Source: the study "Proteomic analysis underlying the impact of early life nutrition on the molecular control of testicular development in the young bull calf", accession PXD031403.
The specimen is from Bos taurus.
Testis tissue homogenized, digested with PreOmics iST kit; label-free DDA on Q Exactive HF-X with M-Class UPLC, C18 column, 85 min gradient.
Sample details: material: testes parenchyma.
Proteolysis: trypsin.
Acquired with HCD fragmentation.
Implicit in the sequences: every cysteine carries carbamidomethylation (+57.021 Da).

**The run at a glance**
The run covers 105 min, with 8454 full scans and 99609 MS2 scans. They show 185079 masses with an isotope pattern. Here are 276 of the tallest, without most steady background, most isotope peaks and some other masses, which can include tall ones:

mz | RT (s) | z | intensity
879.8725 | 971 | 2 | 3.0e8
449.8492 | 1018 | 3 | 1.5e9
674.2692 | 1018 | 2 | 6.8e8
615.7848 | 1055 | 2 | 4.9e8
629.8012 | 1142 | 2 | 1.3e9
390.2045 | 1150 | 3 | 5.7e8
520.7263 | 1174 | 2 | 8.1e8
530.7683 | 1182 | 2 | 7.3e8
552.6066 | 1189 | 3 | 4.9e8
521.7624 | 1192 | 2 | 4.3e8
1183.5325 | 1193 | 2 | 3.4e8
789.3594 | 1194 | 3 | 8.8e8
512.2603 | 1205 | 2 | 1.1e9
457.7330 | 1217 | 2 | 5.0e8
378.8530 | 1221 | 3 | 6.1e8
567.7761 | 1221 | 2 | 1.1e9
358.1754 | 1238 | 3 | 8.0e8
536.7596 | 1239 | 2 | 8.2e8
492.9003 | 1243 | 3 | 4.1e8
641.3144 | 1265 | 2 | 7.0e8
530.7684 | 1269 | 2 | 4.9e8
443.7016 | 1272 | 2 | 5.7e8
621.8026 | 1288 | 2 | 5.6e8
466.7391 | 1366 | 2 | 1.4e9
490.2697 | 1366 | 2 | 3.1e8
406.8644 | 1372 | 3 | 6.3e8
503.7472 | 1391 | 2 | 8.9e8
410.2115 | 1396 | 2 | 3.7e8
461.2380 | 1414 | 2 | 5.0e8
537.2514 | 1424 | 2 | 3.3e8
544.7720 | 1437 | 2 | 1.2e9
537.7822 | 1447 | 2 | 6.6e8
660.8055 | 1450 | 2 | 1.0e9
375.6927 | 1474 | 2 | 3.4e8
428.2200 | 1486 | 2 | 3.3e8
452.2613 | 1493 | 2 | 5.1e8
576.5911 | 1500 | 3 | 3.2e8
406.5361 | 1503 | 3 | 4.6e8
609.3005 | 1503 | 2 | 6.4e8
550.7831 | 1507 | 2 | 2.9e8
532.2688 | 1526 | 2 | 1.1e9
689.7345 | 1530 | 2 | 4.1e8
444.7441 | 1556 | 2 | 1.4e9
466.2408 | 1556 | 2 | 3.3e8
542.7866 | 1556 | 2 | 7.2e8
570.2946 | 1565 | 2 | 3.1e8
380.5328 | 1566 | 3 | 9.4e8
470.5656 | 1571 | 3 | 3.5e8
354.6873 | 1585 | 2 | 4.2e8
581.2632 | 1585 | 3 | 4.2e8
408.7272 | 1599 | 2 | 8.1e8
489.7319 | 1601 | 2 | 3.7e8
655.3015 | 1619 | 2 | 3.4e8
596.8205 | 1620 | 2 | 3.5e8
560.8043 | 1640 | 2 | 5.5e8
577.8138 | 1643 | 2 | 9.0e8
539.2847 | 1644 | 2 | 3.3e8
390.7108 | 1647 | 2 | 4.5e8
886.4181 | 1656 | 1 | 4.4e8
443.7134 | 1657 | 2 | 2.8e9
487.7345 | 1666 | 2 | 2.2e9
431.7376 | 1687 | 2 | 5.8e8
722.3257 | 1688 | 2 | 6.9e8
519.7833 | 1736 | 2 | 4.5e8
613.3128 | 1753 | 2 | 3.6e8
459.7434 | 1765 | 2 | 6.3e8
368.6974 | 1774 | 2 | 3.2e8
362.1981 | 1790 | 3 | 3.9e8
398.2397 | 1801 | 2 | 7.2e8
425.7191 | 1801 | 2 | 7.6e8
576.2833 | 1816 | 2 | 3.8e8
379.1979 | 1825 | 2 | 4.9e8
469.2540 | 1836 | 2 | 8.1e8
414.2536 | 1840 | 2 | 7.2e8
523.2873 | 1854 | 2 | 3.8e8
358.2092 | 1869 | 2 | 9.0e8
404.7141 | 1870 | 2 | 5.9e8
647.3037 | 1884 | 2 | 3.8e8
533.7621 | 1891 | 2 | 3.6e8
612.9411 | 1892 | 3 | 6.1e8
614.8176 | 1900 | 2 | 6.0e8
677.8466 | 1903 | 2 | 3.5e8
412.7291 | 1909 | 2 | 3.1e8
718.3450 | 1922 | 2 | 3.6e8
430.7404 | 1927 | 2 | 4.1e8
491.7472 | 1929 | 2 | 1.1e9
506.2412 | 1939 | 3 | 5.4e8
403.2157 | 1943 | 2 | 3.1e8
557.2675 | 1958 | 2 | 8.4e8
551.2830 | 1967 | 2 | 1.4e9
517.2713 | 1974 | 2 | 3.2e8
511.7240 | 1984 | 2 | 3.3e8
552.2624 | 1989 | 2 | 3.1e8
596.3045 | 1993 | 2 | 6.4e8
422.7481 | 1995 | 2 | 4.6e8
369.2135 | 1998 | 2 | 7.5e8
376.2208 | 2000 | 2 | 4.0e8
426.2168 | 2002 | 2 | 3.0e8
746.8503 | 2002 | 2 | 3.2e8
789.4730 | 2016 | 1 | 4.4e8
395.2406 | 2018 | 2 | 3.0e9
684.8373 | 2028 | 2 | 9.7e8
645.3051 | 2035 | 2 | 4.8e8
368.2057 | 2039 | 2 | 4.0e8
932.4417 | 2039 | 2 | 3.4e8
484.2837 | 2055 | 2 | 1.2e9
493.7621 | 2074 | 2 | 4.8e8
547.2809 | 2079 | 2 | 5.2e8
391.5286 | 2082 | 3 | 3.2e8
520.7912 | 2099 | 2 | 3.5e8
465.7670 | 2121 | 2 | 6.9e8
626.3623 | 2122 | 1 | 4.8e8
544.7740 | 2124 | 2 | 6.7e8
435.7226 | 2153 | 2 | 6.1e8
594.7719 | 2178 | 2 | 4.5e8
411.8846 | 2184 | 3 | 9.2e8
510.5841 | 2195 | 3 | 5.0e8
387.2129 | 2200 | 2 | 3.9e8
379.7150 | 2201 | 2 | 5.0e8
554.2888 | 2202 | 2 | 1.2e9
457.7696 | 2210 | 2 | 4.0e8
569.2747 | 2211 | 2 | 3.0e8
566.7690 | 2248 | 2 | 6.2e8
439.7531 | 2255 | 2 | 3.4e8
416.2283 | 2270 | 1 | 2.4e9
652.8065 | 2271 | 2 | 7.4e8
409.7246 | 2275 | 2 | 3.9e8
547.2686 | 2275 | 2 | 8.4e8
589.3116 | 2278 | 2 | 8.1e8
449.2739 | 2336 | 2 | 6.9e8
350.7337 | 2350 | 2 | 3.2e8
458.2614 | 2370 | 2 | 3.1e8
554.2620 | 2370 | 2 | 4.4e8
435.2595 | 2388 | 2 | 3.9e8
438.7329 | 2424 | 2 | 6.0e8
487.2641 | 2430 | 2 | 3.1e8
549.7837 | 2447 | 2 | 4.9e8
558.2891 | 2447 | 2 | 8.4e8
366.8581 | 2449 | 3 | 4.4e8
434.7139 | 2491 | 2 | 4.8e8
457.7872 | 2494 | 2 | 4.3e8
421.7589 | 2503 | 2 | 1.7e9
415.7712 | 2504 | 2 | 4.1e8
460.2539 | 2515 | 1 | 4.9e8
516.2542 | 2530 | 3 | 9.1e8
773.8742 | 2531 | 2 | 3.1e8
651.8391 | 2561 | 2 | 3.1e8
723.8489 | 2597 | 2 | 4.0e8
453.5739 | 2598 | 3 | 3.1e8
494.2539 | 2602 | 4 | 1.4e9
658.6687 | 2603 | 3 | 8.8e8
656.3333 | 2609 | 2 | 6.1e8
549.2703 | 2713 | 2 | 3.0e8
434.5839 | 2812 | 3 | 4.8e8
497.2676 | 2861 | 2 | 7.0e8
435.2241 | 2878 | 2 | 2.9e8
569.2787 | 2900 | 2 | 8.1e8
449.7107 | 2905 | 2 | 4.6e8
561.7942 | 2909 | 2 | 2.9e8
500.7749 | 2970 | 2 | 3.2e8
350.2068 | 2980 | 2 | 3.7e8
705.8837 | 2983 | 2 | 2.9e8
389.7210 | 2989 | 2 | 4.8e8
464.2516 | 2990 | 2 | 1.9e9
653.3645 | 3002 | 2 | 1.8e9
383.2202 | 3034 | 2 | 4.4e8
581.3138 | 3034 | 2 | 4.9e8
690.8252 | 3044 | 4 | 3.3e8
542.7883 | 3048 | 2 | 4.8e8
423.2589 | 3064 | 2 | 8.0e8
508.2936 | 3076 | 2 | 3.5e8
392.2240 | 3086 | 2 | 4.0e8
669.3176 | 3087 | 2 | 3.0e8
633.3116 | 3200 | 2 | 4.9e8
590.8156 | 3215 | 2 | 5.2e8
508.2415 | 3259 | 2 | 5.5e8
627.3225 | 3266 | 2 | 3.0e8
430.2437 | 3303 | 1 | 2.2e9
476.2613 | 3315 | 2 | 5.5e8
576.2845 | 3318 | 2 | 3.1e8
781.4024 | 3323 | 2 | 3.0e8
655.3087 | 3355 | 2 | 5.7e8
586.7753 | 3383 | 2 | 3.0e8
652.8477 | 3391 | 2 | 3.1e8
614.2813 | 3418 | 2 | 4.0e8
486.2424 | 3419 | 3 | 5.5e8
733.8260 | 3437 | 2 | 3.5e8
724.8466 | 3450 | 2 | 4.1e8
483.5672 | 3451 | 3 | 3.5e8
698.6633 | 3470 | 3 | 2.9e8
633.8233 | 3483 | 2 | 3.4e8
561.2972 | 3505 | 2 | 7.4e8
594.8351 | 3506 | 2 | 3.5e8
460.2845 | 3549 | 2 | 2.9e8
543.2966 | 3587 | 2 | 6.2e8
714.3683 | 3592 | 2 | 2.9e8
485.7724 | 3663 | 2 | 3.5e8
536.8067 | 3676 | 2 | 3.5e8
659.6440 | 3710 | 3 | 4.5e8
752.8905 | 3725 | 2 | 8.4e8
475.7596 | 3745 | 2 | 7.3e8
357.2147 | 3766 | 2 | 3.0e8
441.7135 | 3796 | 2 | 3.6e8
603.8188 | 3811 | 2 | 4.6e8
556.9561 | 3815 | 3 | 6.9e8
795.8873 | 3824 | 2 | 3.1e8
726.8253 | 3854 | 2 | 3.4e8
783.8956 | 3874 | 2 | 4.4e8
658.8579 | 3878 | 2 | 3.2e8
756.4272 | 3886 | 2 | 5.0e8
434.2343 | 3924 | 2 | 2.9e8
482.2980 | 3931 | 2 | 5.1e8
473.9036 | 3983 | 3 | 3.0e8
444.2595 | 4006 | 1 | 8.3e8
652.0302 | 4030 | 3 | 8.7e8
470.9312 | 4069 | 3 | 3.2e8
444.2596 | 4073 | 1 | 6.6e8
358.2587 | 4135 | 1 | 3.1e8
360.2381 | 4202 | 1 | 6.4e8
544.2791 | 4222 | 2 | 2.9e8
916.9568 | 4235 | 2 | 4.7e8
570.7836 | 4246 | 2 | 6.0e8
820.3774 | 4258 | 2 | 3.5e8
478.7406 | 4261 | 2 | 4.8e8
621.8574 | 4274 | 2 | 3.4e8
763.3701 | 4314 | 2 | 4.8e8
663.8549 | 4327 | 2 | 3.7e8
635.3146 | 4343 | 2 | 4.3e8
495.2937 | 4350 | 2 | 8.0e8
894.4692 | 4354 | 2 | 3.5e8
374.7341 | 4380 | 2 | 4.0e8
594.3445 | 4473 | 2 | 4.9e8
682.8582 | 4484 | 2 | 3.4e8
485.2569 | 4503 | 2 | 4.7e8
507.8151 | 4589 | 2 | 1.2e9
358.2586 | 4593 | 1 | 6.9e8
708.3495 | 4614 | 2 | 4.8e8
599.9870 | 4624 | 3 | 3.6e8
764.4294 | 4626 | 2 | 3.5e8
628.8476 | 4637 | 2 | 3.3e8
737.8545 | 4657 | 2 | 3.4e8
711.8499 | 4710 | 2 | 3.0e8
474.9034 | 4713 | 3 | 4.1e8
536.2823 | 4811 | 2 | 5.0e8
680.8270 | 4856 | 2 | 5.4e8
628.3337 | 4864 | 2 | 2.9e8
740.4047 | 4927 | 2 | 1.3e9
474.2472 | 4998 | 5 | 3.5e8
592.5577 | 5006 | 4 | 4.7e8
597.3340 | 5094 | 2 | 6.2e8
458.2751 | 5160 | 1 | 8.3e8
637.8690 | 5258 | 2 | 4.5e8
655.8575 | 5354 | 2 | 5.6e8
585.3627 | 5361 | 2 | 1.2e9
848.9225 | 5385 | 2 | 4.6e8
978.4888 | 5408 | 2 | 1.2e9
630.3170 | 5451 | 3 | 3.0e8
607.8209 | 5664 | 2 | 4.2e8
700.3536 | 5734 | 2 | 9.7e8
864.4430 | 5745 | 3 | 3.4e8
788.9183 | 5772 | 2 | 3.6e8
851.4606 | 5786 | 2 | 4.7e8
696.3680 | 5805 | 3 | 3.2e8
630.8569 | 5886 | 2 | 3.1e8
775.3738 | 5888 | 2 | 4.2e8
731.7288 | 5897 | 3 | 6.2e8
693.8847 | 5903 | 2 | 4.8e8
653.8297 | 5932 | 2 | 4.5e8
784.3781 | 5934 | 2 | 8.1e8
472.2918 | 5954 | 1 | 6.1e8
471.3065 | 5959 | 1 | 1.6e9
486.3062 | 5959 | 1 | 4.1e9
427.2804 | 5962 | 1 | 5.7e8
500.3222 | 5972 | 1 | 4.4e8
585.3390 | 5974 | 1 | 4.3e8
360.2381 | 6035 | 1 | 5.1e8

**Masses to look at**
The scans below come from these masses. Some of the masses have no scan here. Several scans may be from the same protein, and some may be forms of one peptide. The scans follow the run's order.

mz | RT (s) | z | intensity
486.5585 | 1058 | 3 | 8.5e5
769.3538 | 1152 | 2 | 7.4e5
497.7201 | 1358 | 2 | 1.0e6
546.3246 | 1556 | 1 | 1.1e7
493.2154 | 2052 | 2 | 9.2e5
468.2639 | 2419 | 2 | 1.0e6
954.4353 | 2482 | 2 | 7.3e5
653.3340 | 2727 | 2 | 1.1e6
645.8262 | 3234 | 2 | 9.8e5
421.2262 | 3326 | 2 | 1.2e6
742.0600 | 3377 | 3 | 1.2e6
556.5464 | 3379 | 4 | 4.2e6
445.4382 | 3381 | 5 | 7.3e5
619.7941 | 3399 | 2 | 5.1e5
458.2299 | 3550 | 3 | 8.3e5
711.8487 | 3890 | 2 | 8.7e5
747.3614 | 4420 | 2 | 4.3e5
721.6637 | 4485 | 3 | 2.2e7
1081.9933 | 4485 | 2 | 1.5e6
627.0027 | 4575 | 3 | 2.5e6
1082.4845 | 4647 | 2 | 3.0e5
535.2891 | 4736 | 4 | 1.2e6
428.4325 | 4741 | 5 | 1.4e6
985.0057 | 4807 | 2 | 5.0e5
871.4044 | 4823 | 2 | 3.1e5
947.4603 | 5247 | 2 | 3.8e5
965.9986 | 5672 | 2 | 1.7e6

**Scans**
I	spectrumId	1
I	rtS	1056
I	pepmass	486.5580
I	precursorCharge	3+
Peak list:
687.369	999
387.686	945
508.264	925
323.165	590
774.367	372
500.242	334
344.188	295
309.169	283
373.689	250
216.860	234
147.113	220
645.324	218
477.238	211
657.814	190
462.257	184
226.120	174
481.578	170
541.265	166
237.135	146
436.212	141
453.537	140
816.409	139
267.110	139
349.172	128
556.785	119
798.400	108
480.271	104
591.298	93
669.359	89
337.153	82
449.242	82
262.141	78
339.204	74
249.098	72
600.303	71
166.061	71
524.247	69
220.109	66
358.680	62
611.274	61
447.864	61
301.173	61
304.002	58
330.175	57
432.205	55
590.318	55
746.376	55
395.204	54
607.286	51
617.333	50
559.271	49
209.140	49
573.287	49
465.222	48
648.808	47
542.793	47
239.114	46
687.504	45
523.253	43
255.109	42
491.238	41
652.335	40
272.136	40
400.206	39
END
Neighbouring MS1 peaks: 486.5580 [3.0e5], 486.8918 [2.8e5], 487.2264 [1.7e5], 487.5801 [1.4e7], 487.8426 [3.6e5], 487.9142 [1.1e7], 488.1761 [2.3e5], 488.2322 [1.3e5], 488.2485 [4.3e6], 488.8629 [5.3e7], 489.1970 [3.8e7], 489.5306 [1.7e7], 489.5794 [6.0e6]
Top hit: VHVEHNAM(ox)EGYR, 90%
Peak identities: 209.140 a2, 237.135 b2, 358.680 b6^2+, 395.204 y3, 453.537 y11^3+, 524.247 y4, 607.286 y5-CH4SO, 611.274 y10^2+

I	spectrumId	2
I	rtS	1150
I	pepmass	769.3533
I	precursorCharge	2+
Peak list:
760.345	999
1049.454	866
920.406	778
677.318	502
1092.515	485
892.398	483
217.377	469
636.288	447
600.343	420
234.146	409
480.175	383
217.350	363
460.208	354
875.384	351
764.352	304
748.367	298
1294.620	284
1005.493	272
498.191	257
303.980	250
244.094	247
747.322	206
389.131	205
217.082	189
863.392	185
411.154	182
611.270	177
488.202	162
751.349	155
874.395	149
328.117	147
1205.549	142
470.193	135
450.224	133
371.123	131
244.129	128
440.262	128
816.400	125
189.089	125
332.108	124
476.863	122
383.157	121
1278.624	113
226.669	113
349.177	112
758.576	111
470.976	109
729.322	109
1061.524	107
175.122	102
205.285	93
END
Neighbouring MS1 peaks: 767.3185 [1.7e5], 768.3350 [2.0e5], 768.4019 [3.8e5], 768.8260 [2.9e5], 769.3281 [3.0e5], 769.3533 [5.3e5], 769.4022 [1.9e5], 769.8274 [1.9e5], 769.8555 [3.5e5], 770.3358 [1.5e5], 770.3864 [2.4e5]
Top hit: QDTTSIQQGETDSK, 99%
Peak identities: 234.146 y2, 244.094 b2, 328.117 b3-NH3, 349.177 y3, 450.224 y4, 636.288 y6, 747.322 y7-NH3, 760.345 parent-H2O^2+, 764.352 y7, 874.395 y8-H2O, 875.384 y8-NH3, 892.398 y8, 1005.493 y9, 1092.515 y10, 1294.620 y12
Further peaks fit a co-eluting peptide: SEDGVEGDAGETQSR (2+), giving 175.122 y1, 217.082 b2, 332.108 b3, 389.131 b4, 488.202 b5, 748.367 y7, 863.392 y8, 1049.454 y10, 1205.549 y12

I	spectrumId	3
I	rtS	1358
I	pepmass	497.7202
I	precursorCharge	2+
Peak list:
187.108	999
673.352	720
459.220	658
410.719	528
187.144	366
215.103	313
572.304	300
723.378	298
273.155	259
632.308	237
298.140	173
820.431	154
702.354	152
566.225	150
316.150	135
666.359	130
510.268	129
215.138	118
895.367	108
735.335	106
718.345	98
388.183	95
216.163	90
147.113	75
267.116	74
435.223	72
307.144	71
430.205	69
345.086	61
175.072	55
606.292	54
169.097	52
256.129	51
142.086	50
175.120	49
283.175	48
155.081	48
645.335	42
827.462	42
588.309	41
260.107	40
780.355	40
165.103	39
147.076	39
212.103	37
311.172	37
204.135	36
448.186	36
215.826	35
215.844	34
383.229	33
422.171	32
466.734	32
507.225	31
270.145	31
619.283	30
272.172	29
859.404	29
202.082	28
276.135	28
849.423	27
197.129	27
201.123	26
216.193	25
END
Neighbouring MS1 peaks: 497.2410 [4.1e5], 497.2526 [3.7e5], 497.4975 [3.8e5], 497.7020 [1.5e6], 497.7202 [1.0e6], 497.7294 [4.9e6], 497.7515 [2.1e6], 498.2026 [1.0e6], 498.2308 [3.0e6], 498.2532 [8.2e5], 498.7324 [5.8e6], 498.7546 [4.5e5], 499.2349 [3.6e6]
Top hit: VCEVDNMK, 90%
Peak identities: 147.113 y1, 260.107 b2, 448.186 y7^2+, 507.225 y4, 606.292 y5, 735.335 y6, 895.367 y7

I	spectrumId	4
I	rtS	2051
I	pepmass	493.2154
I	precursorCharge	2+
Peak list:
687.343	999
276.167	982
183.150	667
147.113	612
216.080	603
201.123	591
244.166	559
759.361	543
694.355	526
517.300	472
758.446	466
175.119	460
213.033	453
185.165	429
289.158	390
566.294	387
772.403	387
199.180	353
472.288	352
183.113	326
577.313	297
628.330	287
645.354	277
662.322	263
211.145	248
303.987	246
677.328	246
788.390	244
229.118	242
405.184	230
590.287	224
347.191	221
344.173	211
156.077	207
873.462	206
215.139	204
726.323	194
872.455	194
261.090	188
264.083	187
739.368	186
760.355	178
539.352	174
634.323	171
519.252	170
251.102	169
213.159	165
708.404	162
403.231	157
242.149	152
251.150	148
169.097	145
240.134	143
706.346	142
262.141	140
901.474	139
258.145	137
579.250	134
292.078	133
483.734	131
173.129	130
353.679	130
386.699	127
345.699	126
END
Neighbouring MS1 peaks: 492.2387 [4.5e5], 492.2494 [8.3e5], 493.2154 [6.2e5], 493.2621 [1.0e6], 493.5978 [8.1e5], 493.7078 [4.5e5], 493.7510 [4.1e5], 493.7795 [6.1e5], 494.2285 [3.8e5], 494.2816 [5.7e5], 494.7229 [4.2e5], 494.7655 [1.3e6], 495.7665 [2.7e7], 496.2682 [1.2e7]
Top hit: CMQYLDR, 90%
Peak identities: 175.119 y1, 264.083 a2, 292.078 b2, 403.231 y3, 566.294 y4, 677.328 y5-NH3, 694.355 y5

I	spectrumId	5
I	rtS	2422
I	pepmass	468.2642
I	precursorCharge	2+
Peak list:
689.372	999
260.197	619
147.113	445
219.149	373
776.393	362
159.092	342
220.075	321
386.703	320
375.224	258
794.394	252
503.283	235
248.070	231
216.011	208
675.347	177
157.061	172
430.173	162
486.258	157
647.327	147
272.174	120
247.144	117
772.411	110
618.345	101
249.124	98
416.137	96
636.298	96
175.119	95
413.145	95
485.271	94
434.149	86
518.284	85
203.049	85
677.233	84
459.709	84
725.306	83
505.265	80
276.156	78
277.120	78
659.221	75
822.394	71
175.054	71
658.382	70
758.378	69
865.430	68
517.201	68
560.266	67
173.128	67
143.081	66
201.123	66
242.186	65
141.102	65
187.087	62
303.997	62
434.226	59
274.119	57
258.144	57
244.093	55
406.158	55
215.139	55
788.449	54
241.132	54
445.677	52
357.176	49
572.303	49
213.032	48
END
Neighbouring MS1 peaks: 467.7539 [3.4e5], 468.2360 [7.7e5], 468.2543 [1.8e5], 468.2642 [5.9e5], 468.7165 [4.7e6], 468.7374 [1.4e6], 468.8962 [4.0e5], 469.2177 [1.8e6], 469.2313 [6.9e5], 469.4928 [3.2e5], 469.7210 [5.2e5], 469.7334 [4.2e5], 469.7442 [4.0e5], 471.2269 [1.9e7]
Top hit: FVALATGEK, 99%
Peak identities: 147.113 y1, 219.149 a2, 247.144 b2, 258.144 y2-H2O, 276.156 y2, 434.226 y4, 505.265 y5, 618.345 y6, 689.372 y7, 788.449 y8

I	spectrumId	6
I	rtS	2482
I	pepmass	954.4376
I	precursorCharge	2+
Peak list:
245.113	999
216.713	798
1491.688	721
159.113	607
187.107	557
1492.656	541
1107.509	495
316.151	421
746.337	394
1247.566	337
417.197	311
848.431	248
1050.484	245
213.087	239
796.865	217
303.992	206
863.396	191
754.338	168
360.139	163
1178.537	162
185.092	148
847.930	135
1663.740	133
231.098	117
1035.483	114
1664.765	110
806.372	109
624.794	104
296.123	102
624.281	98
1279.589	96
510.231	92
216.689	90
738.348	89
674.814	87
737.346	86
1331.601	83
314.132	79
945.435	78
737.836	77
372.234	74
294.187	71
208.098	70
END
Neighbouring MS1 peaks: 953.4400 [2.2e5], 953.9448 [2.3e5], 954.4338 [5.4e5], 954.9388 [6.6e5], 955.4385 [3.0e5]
Top hit: SVETPDTAGPAQGHLSDPE, 99%
Peak identities: 159.113 a2, 185.092 internal PD-CO, 187.107 b2, 213.087 internal PD, 231.098 internal ET, 245.113 y2, 296.123 internal TPD-H2O, 314.132 internal TPD, 316.151 b3, 360.139 y3, 417.197 b4, 674.814 b14^2+, 737.346 y15-H2O^2+, 737.836 y15-NH3^2+, 746.337 y15^2+, 754.338 y7, 796.865 y16^2+, 945.435 parent-H2O^2+, 1050.484 y10, 1107.509 y11, 1178.537 y12, 1279.589 y13, 1331.601 b14-NH3, 1491.688 y15, 1663.740 b17

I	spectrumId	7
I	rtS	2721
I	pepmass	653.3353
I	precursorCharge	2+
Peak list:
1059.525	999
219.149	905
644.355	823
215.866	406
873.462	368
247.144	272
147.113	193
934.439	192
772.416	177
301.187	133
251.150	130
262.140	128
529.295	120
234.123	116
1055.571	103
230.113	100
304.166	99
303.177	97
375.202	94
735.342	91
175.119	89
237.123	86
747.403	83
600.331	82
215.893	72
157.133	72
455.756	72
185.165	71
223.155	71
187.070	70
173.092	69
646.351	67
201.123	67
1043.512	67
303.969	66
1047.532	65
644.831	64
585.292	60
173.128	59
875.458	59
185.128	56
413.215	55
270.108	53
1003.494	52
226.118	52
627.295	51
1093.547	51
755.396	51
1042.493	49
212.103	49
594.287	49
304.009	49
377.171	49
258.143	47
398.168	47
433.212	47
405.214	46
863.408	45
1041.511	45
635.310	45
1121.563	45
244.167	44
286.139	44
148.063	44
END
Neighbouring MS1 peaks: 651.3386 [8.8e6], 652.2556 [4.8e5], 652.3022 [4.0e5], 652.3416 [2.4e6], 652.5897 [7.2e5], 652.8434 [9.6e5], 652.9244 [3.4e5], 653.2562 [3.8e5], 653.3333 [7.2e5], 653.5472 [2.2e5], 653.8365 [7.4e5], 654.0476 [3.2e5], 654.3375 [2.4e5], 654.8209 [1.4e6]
Top hit: FVGETQPMIQR, 99%
Peak identities: 175.119 y1, 187.070 internal GE, 212.103 internal TQ-H2O, 219.149 a2, 226.118 internal QP, 230.113 internal TQ, 247.144 b2, 286.139 internal VGE, 303.177 y2, 304.166 b3, 405.214 a4, 433.212 b4, 529.295 y4-H2O, 644.355 y5, 772.416 y6, 873.462 y7, 1003.494 b9, 1041.511 y9-H2O, 1042.493 y9-NH3, 1059.525 y9

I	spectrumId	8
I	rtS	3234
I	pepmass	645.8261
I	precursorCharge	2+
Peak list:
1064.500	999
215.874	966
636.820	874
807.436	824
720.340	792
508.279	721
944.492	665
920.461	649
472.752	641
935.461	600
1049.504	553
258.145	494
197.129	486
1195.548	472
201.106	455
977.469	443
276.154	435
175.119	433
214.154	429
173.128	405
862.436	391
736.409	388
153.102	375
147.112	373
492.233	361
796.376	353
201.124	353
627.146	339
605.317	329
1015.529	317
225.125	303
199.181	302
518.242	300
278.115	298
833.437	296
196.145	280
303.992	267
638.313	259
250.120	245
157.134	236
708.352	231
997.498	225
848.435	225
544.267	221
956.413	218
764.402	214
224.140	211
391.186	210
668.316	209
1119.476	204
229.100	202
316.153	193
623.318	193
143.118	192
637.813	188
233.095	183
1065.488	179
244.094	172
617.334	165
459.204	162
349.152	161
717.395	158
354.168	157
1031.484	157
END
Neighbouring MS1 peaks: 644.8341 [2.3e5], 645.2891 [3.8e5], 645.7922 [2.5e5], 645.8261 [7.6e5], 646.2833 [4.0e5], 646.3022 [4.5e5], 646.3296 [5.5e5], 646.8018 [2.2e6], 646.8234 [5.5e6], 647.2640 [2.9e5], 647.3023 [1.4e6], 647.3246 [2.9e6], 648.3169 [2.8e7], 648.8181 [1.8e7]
Top hit: QLESLDLTDEK, 99%
Peak identities: 147.112 y1, 214.154 a2, 224.140 b2-H2O, 225.125 b2-NH3, 258.145 y2-H2O, 276.154 y2, 316.153 internal SLD, 354.168 b3-NH3, 391.186 y3, 492.233 y4, 605.317 y5, 636.820 parent-H2O^2+, 668.316 b6-H2O, 720.340 y6, 833.437 y7, 920.461 y8, 997.498 b9-H2O, 1031.484 y9-H2O, 1049.504 y9

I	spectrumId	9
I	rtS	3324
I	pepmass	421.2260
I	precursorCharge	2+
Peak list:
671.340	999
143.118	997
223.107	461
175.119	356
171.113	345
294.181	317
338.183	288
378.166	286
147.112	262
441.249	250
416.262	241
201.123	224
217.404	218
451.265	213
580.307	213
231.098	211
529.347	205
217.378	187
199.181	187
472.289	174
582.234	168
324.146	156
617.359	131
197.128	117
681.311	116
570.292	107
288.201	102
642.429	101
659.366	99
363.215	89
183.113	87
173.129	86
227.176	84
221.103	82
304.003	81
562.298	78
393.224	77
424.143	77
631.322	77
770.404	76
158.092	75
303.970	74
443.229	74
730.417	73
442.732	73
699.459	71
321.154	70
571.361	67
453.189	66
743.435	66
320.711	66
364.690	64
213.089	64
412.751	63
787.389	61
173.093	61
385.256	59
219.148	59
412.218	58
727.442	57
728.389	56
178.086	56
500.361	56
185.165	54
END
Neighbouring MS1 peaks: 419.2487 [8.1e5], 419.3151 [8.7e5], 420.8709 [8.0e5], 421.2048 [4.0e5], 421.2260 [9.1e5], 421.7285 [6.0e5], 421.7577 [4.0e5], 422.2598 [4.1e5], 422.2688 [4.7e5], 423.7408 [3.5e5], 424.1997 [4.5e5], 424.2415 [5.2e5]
Top hit: AVTEFFK, 99%
Peak identities: 143.118 a2, 147.112 y1, 171.113 b2, 294.181 y2, 378.166 internal TEF, 412.218 parent-H2O^2+, 441.249 y3, 570.292 y4, 671.340 y5, 770.404 y6
Further peaks fit a co-eluting peptide: WHEEVEIYR (3+), giving 175.119 y1, 324.146 b2, 338.183 y2, 451.265 y3, 453.189 b3, 580.307 y4, 582.234 b4

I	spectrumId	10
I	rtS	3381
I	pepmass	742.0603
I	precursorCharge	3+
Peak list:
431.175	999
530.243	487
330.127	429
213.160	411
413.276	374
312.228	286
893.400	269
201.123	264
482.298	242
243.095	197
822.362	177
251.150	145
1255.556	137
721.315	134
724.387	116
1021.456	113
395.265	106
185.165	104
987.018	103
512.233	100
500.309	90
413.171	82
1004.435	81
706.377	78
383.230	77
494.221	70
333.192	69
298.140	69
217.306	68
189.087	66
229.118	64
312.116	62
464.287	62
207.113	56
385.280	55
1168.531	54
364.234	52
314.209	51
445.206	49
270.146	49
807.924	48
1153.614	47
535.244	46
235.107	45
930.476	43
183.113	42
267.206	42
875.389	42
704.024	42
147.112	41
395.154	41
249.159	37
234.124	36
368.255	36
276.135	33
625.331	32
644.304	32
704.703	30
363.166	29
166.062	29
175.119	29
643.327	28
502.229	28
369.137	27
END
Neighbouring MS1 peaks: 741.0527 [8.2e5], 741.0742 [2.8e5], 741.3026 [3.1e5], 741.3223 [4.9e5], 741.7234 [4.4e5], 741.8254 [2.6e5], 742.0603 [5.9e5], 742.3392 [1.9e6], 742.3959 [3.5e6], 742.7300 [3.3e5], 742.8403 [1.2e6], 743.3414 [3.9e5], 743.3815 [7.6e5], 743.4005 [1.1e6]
Top hit: LHLGSTPHNLTEANIHELAR at M+1, 60%
Peak identities: 175.119 y1, 251.150 b2, 364.234 b3, 625.331 y5, 706.377 b7, 807.924 y14^2+, 930.476 y17^2+, 987.018 y18^2+, 1153.614 y10

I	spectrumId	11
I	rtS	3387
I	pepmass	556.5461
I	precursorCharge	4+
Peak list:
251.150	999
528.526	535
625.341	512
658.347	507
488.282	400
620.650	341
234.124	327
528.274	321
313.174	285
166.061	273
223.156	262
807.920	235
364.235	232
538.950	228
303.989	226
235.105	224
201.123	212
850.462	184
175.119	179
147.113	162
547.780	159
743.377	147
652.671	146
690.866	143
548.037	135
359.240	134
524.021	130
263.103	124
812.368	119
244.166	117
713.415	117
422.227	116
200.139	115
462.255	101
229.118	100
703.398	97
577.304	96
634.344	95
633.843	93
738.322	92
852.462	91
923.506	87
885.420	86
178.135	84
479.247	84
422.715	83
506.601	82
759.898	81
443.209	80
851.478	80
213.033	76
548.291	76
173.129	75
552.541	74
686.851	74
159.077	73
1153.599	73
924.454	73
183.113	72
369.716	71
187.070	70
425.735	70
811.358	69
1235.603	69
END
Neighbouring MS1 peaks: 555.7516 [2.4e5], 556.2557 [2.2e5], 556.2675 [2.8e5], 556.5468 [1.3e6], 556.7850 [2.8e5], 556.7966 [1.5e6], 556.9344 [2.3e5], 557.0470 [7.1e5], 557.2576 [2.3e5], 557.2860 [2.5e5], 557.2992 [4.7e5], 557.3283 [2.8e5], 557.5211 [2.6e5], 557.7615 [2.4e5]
Top hit: LHLGSTPHNLTEANIHELAR, 99%
Peak identities: 175.119 y1, 223.156 a2, 251.150 b2, 313.174 y5^2+, 359.240 y3, 364.235 b3, 369.716 y6^2+, 422.227 b8^2+, 462.255 y8^2+, 479.247 b9^2+, 488.282 y4, 506.601 y13^3+, 528.274 y19^4+, 528.526 y19^4+ iso1, 538.950 y14^3+, 577.304 y10^2+, 620.650 y17^3+, 625.341 y5, 633.843 y11^2+, 634.344 y11^2+ iso1, 658.347 y18^3+, 690.866 y12^2+, 743.377 b14^2+, 807.920 y14^2+, 852.462 y7, 923.506 y8, 924.454 b17-NH3^2+, 1153.599 y10

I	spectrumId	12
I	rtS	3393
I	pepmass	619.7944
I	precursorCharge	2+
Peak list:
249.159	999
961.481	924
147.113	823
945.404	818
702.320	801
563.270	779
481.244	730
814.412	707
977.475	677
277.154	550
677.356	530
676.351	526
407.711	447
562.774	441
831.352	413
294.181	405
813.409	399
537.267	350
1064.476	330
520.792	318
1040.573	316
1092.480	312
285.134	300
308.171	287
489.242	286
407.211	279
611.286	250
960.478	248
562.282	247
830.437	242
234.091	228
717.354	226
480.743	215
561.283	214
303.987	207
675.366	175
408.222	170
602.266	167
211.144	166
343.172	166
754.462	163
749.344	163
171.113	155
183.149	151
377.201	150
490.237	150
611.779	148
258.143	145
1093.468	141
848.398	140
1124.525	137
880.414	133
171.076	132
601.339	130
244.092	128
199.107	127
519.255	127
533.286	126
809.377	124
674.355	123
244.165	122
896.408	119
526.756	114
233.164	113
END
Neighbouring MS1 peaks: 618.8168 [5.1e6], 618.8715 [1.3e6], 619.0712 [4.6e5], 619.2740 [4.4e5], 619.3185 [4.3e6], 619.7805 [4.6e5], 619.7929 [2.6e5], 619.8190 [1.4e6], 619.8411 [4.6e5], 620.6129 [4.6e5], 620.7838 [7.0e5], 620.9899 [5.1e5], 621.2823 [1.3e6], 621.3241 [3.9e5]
Top hit: GERFPDENFK, 99%
Peak identities: 147.113 y1, 277.154 y2-NH3, 294.181 y2, 343.172 b3, 408.222 y3, 490.237 b4, 519.255 y4-H2O, 526.756 y8^2+, 537.267 y4, 611.286 parent-NH3^2+, 702.320 b6, 749.344 y6, 831.352 b7, 896.408 y7, 945.404 b8, 1064.476 a9, 1092.480 b9

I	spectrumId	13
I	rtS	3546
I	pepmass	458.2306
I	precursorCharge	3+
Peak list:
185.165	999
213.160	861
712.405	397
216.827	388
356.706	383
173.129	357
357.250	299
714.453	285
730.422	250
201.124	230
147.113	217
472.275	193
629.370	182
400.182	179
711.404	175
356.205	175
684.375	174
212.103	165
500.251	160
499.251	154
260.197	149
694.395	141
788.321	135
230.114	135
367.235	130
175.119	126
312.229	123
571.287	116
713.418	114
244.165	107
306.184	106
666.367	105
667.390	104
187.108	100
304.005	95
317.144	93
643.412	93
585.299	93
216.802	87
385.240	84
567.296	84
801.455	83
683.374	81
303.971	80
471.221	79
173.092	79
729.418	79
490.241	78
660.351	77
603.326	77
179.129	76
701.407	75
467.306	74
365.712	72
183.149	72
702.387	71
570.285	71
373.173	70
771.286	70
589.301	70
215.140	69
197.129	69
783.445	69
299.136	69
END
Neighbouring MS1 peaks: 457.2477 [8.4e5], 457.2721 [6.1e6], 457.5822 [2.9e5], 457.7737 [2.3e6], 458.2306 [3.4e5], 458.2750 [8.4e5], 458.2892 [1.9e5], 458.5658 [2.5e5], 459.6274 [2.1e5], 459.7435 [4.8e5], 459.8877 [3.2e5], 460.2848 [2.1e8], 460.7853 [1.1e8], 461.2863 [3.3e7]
Top hit: KEDWNDIDPIK, 90%
Peak identities: 147.113 y1, 179.129 y3^2+, 260.197 y2, 357.250 y3, 373.173 b3, 472.275 y4, 788.321 b6

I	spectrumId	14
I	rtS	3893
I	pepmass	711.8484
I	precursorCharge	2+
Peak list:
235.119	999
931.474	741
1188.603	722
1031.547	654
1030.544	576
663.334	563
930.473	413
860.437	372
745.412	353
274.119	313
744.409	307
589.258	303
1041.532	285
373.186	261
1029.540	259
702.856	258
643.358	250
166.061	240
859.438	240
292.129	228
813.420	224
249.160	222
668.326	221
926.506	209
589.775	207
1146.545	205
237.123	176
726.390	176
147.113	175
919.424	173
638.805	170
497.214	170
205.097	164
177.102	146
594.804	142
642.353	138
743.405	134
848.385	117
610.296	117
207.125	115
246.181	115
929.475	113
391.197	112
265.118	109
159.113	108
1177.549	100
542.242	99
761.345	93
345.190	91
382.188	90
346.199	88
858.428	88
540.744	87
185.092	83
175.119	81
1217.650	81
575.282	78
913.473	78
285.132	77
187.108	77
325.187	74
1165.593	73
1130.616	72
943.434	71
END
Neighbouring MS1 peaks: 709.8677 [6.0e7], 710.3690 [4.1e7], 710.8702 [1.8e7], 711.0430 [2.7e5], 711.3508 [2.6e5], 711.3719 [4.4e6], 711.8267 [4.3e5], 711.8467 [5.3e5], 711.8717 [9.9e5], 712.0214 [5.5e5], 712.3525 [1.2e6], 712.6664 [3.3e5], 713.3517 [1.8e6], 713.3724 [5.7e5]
Top hit: YLGGIASPDESWK, 90%
Peak identities: 147.113 y1, 249.160 a2, 373.186 b4-H2O, 391.197 b4, 702.856 parent-H2O^2+, 761.345 y6, 848.385 y7, 919.424 y8, 1146.545 y11

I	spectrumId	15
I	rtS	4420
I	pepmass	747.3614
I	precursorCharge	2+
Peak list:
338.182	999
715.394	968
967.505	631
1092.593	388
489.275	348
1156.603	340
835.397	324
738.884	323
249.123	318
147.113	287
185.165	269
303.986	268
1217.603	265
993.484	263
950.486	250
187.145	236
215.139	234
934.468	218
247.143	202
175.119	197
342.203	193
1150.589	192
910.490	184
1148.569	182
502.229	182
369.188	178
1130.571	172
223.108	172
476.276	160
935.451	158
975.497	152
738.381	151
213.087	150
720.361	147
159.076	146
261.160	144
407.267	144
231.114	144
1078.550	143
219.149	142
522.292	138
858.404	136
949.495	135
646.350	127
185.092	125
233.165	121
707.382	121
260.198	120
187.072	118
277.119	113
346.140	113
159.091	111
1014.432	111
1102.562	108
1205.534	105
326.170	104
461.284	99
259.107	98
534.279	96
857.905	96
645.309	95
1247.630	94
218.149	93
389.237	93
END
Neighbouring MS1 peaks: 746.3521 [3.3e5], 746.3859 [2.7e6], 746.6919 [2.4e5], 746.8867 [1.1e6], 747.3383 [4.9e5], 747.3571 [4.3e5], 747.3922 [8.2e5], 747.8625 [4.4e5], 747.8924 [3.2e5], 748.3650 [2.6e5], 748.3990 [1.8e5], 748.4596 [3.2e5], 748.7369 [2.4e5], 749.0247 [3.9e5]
Top hit: EFSYGGTYLSLEK, 98%
Peak identities: 147.113 y1, 249.123 a2, 259.107 b2-H2O, 277.119 b2, 346.140 b3-H2O, 389.237 y3, 476.276 y4, 910.490 y8, 949.495 y9-H2O, 950.486 y9-NH3, 967.505 y9, 1130.571 y10, 1217.603 y11

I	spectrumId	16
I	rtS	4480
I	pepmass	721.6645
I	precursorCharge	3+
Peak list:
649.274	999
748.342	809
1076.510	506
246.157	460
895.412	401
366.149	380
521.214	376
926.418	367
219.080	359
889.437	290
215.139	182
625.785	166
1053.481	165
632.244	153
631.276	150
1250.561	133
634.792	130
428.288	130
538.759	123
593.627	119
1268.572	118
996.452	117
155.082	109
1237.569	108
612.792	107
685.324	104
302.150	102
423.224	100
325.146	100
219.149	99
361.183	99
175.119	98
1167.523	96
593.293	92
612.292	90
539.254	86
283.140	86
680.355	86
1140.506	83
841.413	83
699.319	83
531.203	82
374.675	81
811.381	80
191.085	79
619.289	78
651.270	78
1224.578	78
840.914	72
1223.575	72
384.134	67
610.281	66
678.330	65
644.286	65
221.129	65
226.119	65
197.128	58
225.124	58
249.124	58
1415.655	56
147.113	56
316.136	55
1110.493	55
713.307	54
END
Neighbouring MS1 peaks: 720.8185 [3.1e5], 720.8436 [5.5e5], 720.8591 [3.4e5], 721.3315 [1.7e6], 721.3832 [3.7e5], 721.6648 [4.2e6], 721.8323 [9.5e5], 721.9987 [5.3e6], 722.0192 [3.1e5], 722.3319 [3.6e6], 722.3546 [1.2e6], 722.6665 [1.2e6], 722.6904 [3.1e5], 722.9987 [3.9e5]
Top hit: GPQLFHMDPSGTFVQCDAR, 99%
Peak identities: 155.082 b2, 175.119 y1, 221.129 internal TF-CO, 226.119 internal PQ, 246.157 y2, 249.124 internal TF, 283.140 b3, 316.136 y5-H2O^2+, 325.146 y5^2+, 361.183 y3, 374.675 y6^2+, 384.134 internal HMD, 521.214 y4, 531.203 internal FHMD, 610.281 y11-H2O^2+, 619.289 y11^2+, 625.785 b12-H2O^2+, 632.244 y5-NH3, 634.792 b12^2+, 649.274 y5, 680.355 b6, 699.319 b13-H2O^2+, 748.342 y6, 811.381 b7, 895.412 y7, 926.418 b8, 996.452 y8, 1053.481 y9, 1110.493 b10, 1140.506 y10, 1167.523 b11, 1237.569 y11, 1250.561 b12-H2O, 1268.572 b12, 1415.655 b13
Further peaks fit a co-eluting peptide: M(ox)AFPCFDEPALK (2+), giving 147.113 y1, 219.080 b2, 366.149 b3, 428.288 y4, 1076.510 y9, 1223.575 y10

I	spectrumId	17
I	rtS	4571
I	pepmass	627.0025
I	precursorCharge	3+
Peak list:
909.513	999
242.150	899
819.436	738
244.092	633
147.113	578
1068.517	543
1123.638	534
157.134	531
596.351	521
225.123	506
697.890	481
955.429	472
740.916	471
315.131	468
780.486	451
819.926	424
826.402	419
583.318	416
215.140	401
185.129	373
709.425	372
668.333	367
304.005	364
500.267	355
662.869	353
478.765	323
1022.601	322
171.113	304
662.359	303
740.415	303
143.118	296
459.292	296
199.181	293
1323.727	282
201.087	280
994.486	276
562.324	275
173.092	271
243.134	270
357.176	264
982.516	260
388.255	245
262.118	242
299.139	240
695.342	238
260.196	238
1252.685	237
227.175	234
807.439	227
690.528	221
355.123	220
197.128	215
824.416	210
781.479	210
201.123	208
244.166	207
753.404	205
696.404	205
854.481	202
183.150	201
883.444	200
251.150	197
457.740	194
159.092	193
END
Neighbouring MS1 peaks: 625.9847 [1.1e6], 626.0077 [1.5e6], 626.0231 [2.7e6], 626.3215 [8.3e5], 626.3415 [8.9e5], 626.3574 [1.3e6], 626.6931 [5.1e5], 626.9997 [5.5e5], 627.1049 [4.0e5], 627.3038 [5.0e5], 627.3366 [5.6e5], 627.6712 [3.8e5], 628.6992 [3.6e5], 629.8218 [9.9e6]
Top hit: LQDQAAETIEALHAAGLK, 99%
Peak identities: 143.118 internal GL-CO, 147.113 y1, 157.134 internal AL-CO, 171.113 internal GL, 173.092 internal AE-CO, 185.129 internal AL, 197.128 internal TI-H2O, 201.087 internal AE, 215.140 internal TI, 225.123 b2-NH3, 242.150 b2, 243.134 internal IE, 244.092 internal QD, 251.150 internal LH, 260.196 y2, 315.131 internal DQA, 357.176 b3, 388.255 y4, 459.292 y5, 562.324 y11^2+, 596.351 y6, 662.359 y13^2+, 697.890 y14^2+, 709.425 y7, 753.404 y15-NH3^2+, 819.436 y16^2+, 883.444 y17^2+, 909.513 y9, 1022.601 y10, 1123.638 y11, 1252.685 y12, 1323.727 y13

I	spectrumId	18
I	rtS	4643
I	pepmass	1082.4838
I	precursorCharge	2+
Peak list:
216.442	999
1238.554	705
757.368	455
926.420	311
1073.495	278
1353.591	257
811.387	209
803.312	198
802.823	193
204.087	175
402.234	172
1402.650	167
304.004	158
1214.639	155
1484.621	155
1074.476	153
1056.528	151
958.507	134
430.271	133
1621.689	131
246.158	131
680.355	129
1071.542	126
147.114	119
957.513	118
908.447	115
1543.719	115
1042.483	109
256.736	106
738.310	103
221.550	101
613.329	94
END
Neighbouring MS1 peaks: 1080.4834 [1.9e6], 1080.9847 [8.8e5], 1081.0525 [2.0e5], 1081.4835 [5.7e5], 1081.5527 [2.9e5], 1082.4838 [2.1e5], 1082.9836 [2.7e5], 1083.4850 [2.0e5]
Compared with scan 16, the neutral mass is about 0.98 Da heavier. Shared peaks include that scan's b6, b7, b8 and y2. Moved by the same mass: scan 16's y11 to 1238.554.
Top hit: GPQLFHMDPSGTFVQ(deam)CDAR, 80%
Peak identities: 246.158 y2, 680.355 b6, 802.823 y14-NH3^2+, 811.387 b7, 926.420 b8, 1073.495 parent-H2O^2+, 1238.554 y11, 1353.591 y12, 1484.621 y13, 1621.689 y14

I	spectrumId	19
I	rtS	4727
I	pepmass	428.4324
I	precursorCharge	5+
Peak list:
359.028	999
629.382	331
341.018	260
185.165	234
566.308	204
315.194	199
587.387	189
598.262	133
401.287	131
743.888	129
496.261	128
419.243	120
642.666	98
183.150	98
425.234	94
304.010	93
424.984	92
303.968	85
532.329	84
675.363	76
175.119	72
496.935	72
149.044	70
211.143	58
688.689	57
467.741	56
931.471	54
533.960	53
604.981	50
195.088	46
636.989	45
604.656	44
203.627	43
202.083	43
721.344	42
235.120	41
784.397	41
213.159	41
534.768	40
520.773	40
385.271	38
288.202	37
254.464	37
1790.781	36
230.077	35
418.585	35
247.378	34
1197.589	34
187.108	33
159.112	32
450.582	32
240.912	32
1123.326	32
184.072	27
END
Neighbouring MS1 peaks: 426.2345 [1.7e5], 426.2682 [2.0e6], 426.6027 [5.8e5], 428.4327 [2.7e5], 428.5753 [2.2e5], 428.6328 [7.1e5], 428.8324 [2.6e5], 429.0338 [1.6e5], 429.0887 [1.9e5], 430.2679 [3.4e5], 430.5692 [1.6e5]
Top hit: VINDPIHGHIEFHPLLMR, 99%
Peak identities: 175.119 y1, 185.165 a2, 213.159 b2, 315.194 y5^2+, 419.243 y3, 450.582 y11^3+, 496.261 y12^3+, 532.329 y4, 533.960 y13^3+, 566.308 y14^3+, 604.656 y15^3+, 629.382 y5, 642.666 y16^3+, 675.363 y11^2+, 743.888 y12^2+

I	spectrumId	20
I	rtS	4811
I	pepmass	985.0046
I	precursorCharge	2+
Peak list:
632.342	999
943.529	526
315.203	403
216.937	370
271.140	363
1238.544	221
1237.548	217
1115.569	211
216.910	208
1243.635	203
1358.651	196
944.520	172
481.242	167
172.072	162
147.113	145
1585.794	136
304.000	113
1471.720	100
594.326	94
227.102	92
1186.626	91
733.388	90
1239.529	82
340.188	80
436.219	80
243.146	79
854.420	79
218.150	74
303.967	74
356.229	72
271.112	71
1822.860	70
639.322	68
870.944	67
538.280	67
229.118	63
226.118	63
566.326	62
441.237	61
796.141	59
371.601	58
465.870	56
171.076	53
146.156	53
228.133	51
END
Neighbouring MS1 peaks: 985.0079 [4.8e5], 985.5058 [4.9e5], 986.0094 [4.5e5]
Top hit: GNVLNLDGAGDPLTPGYPAK, 99%
Peak identities: 147.113 y1, 172.072 b2, 218.150 y2, 228.133 internal LN, 229.118 internal LD, 243.146 a3, 271.140 b3, 315.203 y3, 481.242 b5-NH3, 594.326 b6-NH3, 632.342 y6, 733.388 y7, 943.529 y9, 1115.569 y11, 1186.626 y12, 1243.635 y13, 1358.651 y14, 1585.794 y16

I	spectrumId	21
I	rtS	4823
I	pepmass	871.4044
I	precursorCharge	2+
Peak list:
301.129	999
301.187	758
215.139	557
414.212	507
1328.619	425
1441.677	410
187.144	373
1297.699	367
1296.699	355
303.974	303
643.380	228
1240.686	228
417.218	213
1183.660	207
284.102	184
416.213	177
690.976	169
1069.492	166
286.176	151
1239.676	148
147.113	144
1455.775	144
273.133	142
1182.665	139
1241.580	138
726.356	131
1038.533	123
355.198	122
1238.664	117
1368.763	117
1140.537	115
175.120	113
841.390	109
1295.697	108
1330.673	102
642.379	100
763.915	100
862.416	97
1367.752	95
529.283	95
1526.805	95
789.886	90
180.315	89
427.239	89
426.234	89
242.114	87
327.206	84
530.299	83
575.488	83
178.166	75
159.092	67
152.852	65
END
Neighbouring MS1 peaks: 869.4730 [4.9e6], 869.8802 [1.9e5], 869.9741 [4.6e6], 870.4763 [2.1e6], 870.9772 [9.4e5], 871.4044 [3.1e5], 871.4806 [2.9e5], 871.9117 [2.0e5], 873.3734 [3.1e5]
Top hit: YHISTAIDDMEAFTK, 90%
Peak identities: 147.113 y1, 273.133 a2, 286.176 internal TAI, 301.129 b2, 414.212 b3, 726.356 y6, 789.886 y14^2+, 841.390 y7, 862.416 parent-H2O^2+, 1069.492 y9, 1140.537 y10, 1241.580 y11, 1328.619 y12, 1441.677 y13

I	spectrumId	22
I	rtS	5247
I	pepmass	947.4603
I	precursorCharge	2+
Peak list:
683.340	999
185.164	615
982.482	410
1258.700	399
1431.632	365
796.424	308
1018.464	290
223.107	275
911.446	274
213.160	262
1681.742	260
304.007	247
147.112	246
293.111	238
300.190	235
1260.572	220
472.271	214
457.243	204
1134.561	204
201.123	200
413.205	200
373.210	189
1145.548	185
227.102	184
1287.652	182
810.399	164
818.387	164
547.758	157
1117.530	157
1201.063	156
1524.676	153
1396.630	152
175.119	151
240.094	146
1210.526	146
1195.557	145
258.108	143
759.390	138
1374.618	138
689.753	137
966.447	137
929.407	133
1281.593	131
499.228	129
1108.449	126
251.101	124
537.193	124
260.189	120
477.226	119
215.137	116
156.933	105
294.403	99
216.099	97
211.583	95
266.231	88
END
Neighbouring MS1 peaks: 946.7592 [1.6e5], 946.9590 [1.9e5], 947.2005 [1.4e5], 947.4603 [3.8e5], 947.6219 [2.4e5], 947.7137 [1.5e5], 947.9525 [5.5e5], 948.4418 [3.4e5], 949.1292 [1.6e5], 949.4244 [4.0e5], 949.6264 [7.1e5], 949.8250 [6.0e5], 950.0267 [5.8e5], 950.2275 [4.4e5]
Top hit: VISYGNDYADLPEYFK, 90%
Peak identities: 147.112 y1, 185.164 a2, 201.123 internal IS, 213.160 b2, 223.107 internal SY-CO, 227.102 internal PE, 251.101 internal SY, 293.111 internal EY, 300.190 b3, 457.243 y3, 683.340 y5, 796.424 y6, 911.446 y7, 982.482 y8, 1145.548 y9, 1260.572 y10, 1374.618 y11, 1431.632 y12, 1681.742 y14

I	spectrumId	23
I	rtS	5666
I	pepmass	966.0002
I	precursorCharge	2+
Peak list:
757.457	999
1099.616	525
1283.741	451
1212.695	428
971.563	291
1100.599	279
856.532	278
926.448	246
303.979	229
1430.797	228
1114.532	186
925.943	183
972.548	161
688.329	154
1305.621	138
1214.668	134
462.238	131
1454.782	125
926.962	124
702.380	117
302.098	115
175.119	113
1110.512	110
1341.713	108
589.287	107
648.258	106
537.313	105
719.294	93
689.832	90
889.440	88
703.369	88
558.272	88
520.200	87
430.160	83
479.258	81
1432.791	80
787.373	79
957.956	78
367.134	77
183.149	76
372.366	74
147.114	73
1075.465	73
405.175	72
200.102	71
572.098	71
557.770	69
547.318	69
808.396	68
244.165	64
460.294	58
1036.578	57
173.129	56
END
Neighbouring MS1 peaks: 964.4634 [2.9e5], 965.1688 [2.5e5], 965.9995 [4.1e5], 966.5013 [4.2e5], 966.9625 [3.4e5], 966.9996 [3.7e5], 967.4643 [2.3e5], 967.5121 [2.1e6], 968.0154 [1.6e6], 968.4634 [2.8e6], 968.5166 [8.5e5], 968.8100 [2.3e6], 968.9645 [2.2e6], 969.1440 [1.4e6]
Top hit: AQDDAFALQDVPLSSVVR, 99%
Peak identities: 175.119 y1, 200.102 b2, 302.098 internal DDA, 405.175 internal DAFA, 430.160 b4, 460.294 y4, 547.318 y5, 648.258 b6, 719.294 b7, 757.457 y7, 856.532 y8, 971.563 y9, 1075.465 b10, 1099.616 y10, 1212.695 y11, 1283.741 y12, 1430.797 y13

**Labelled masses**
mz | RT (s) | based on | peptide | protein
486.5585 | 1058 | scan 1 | VHVEHNAM(ox)EGYR | ATP11C
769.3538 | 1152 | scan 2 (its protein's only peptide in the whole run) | QDTTSIQQGETDSK | SLC35A1 (rests on one peptide)
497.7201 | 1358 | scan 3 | VCEVDNMK | SAMHD1
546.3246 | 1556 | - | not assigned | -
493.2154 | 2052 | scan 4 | CMQYLDR | VPS4A
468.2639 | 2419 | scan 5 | FVALATGEK | PPIB (or a close relative)
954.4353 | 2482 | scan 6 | SVETPDTAGPAQGHLSDPE | TAP2
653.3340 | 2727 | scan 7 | FVGETQPMIQR | SAMHD1
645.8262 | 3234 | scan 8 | QLESLDLTDEK | FAM118B
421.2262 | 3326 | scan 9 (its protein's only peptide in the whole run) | AVTEFFK | MHC class I-like antigen recognition-like domain-containing protein (A6QQ36) (rests on one peptide)
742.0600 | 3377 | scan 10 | LHLGSTPHNLTEANIHELAR at M+1 (uncertain) | VPS4A, if the peptide is right
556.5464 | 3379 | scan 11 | LHLGSTPHNLTEANIHELAR | VPS4A
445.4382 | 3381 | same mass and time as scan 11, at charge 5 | LHLGSTPHNLTEANIHELAR | VPS4A
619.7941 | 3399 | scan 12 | GERFPDENFK | PPIB
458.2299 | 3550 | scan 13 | KEDWNDIDPIK | GALNT2
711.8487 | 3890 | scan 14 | YLGGIASPDESWK | NAALAD2
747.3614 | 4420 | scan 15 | EFSYGGTYLSLEK | RNF17
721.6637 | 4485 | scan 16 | GPQLFHMDPSGTFVQCDAR | PSMA5
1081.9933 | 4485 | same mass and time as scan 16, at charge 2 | GPQLFHMDPSGTFVQCDAR | PSMA5
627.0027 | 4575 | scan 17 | LQDQAAETIEALHAAGLK | ATP11C
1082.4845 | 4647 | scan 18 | GPQLFHMDPSGTFVQ(deam)CDAR (uncertain) | PSMA5, if the peptide is right
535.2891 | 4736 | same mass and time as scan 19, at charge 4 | VINDPIHGHIEFHPLLMR | SAMHD1
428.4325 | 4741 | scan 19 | VINDPIHGHIEFHPLLMR | SAMHD1
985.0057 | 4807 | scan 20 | GNVLNLDGAGDPLTPGYPAK | NAALAD2
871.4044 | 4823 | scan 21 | YHISTAIDDMEAFTK | SAMHD1
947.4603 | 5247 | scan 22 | VISYGNDYADLPEYFK | FAM118B
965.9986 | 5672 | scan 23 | AQDDAFALQDVPLSSVVR | MRPL11

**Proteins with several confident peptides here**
- Scans 1 and 17: 2 peptides of Phospholipid-transporting ATPase (ATP11C, A0AAA9RSX8). These scans cover residues 583-594 and 652-669 of its 1129 residues.
- Scans 3, 7, 19 and 21: 4 peptides of Deoxynucleoside triphosphate triphosphohydrolase SAMHD1 (SAMHD1, Q0VCA5). These scans cover residues 105-122, 329-336, 396-410 and 445-455 of its 589 residues.
- Scans 4 and 11: 2 peptides of vesicle-fusing ATPase (VPS4A, G3X8E2). These scans cover residues 60-66 and 305-324 of its 437 residues. Scan 10 may belong here too.
- Scans 5 and 12: 2 peptides of Peptidyl-prolyl cis-trans isomerase B (PPIB, P80311). These scans cover residues 76-84 and 120-129 of its 216 residues. 1 of the peptides could also come from a close relative.
- Scans 8 and 22: 2 peptides of Protein FAM118B (FAM118B, Q5E977). These scans cover residues 178-188 and 300-315 of its 351 residues.
- Scans 14 and 20: 2 peptides of N-acetylated-alpha-linked acidic dipeptidase 2 (NAALAD2, A0AAA9TAD7). These scans cover residues 246-265 and 298-310 of its 740 residues.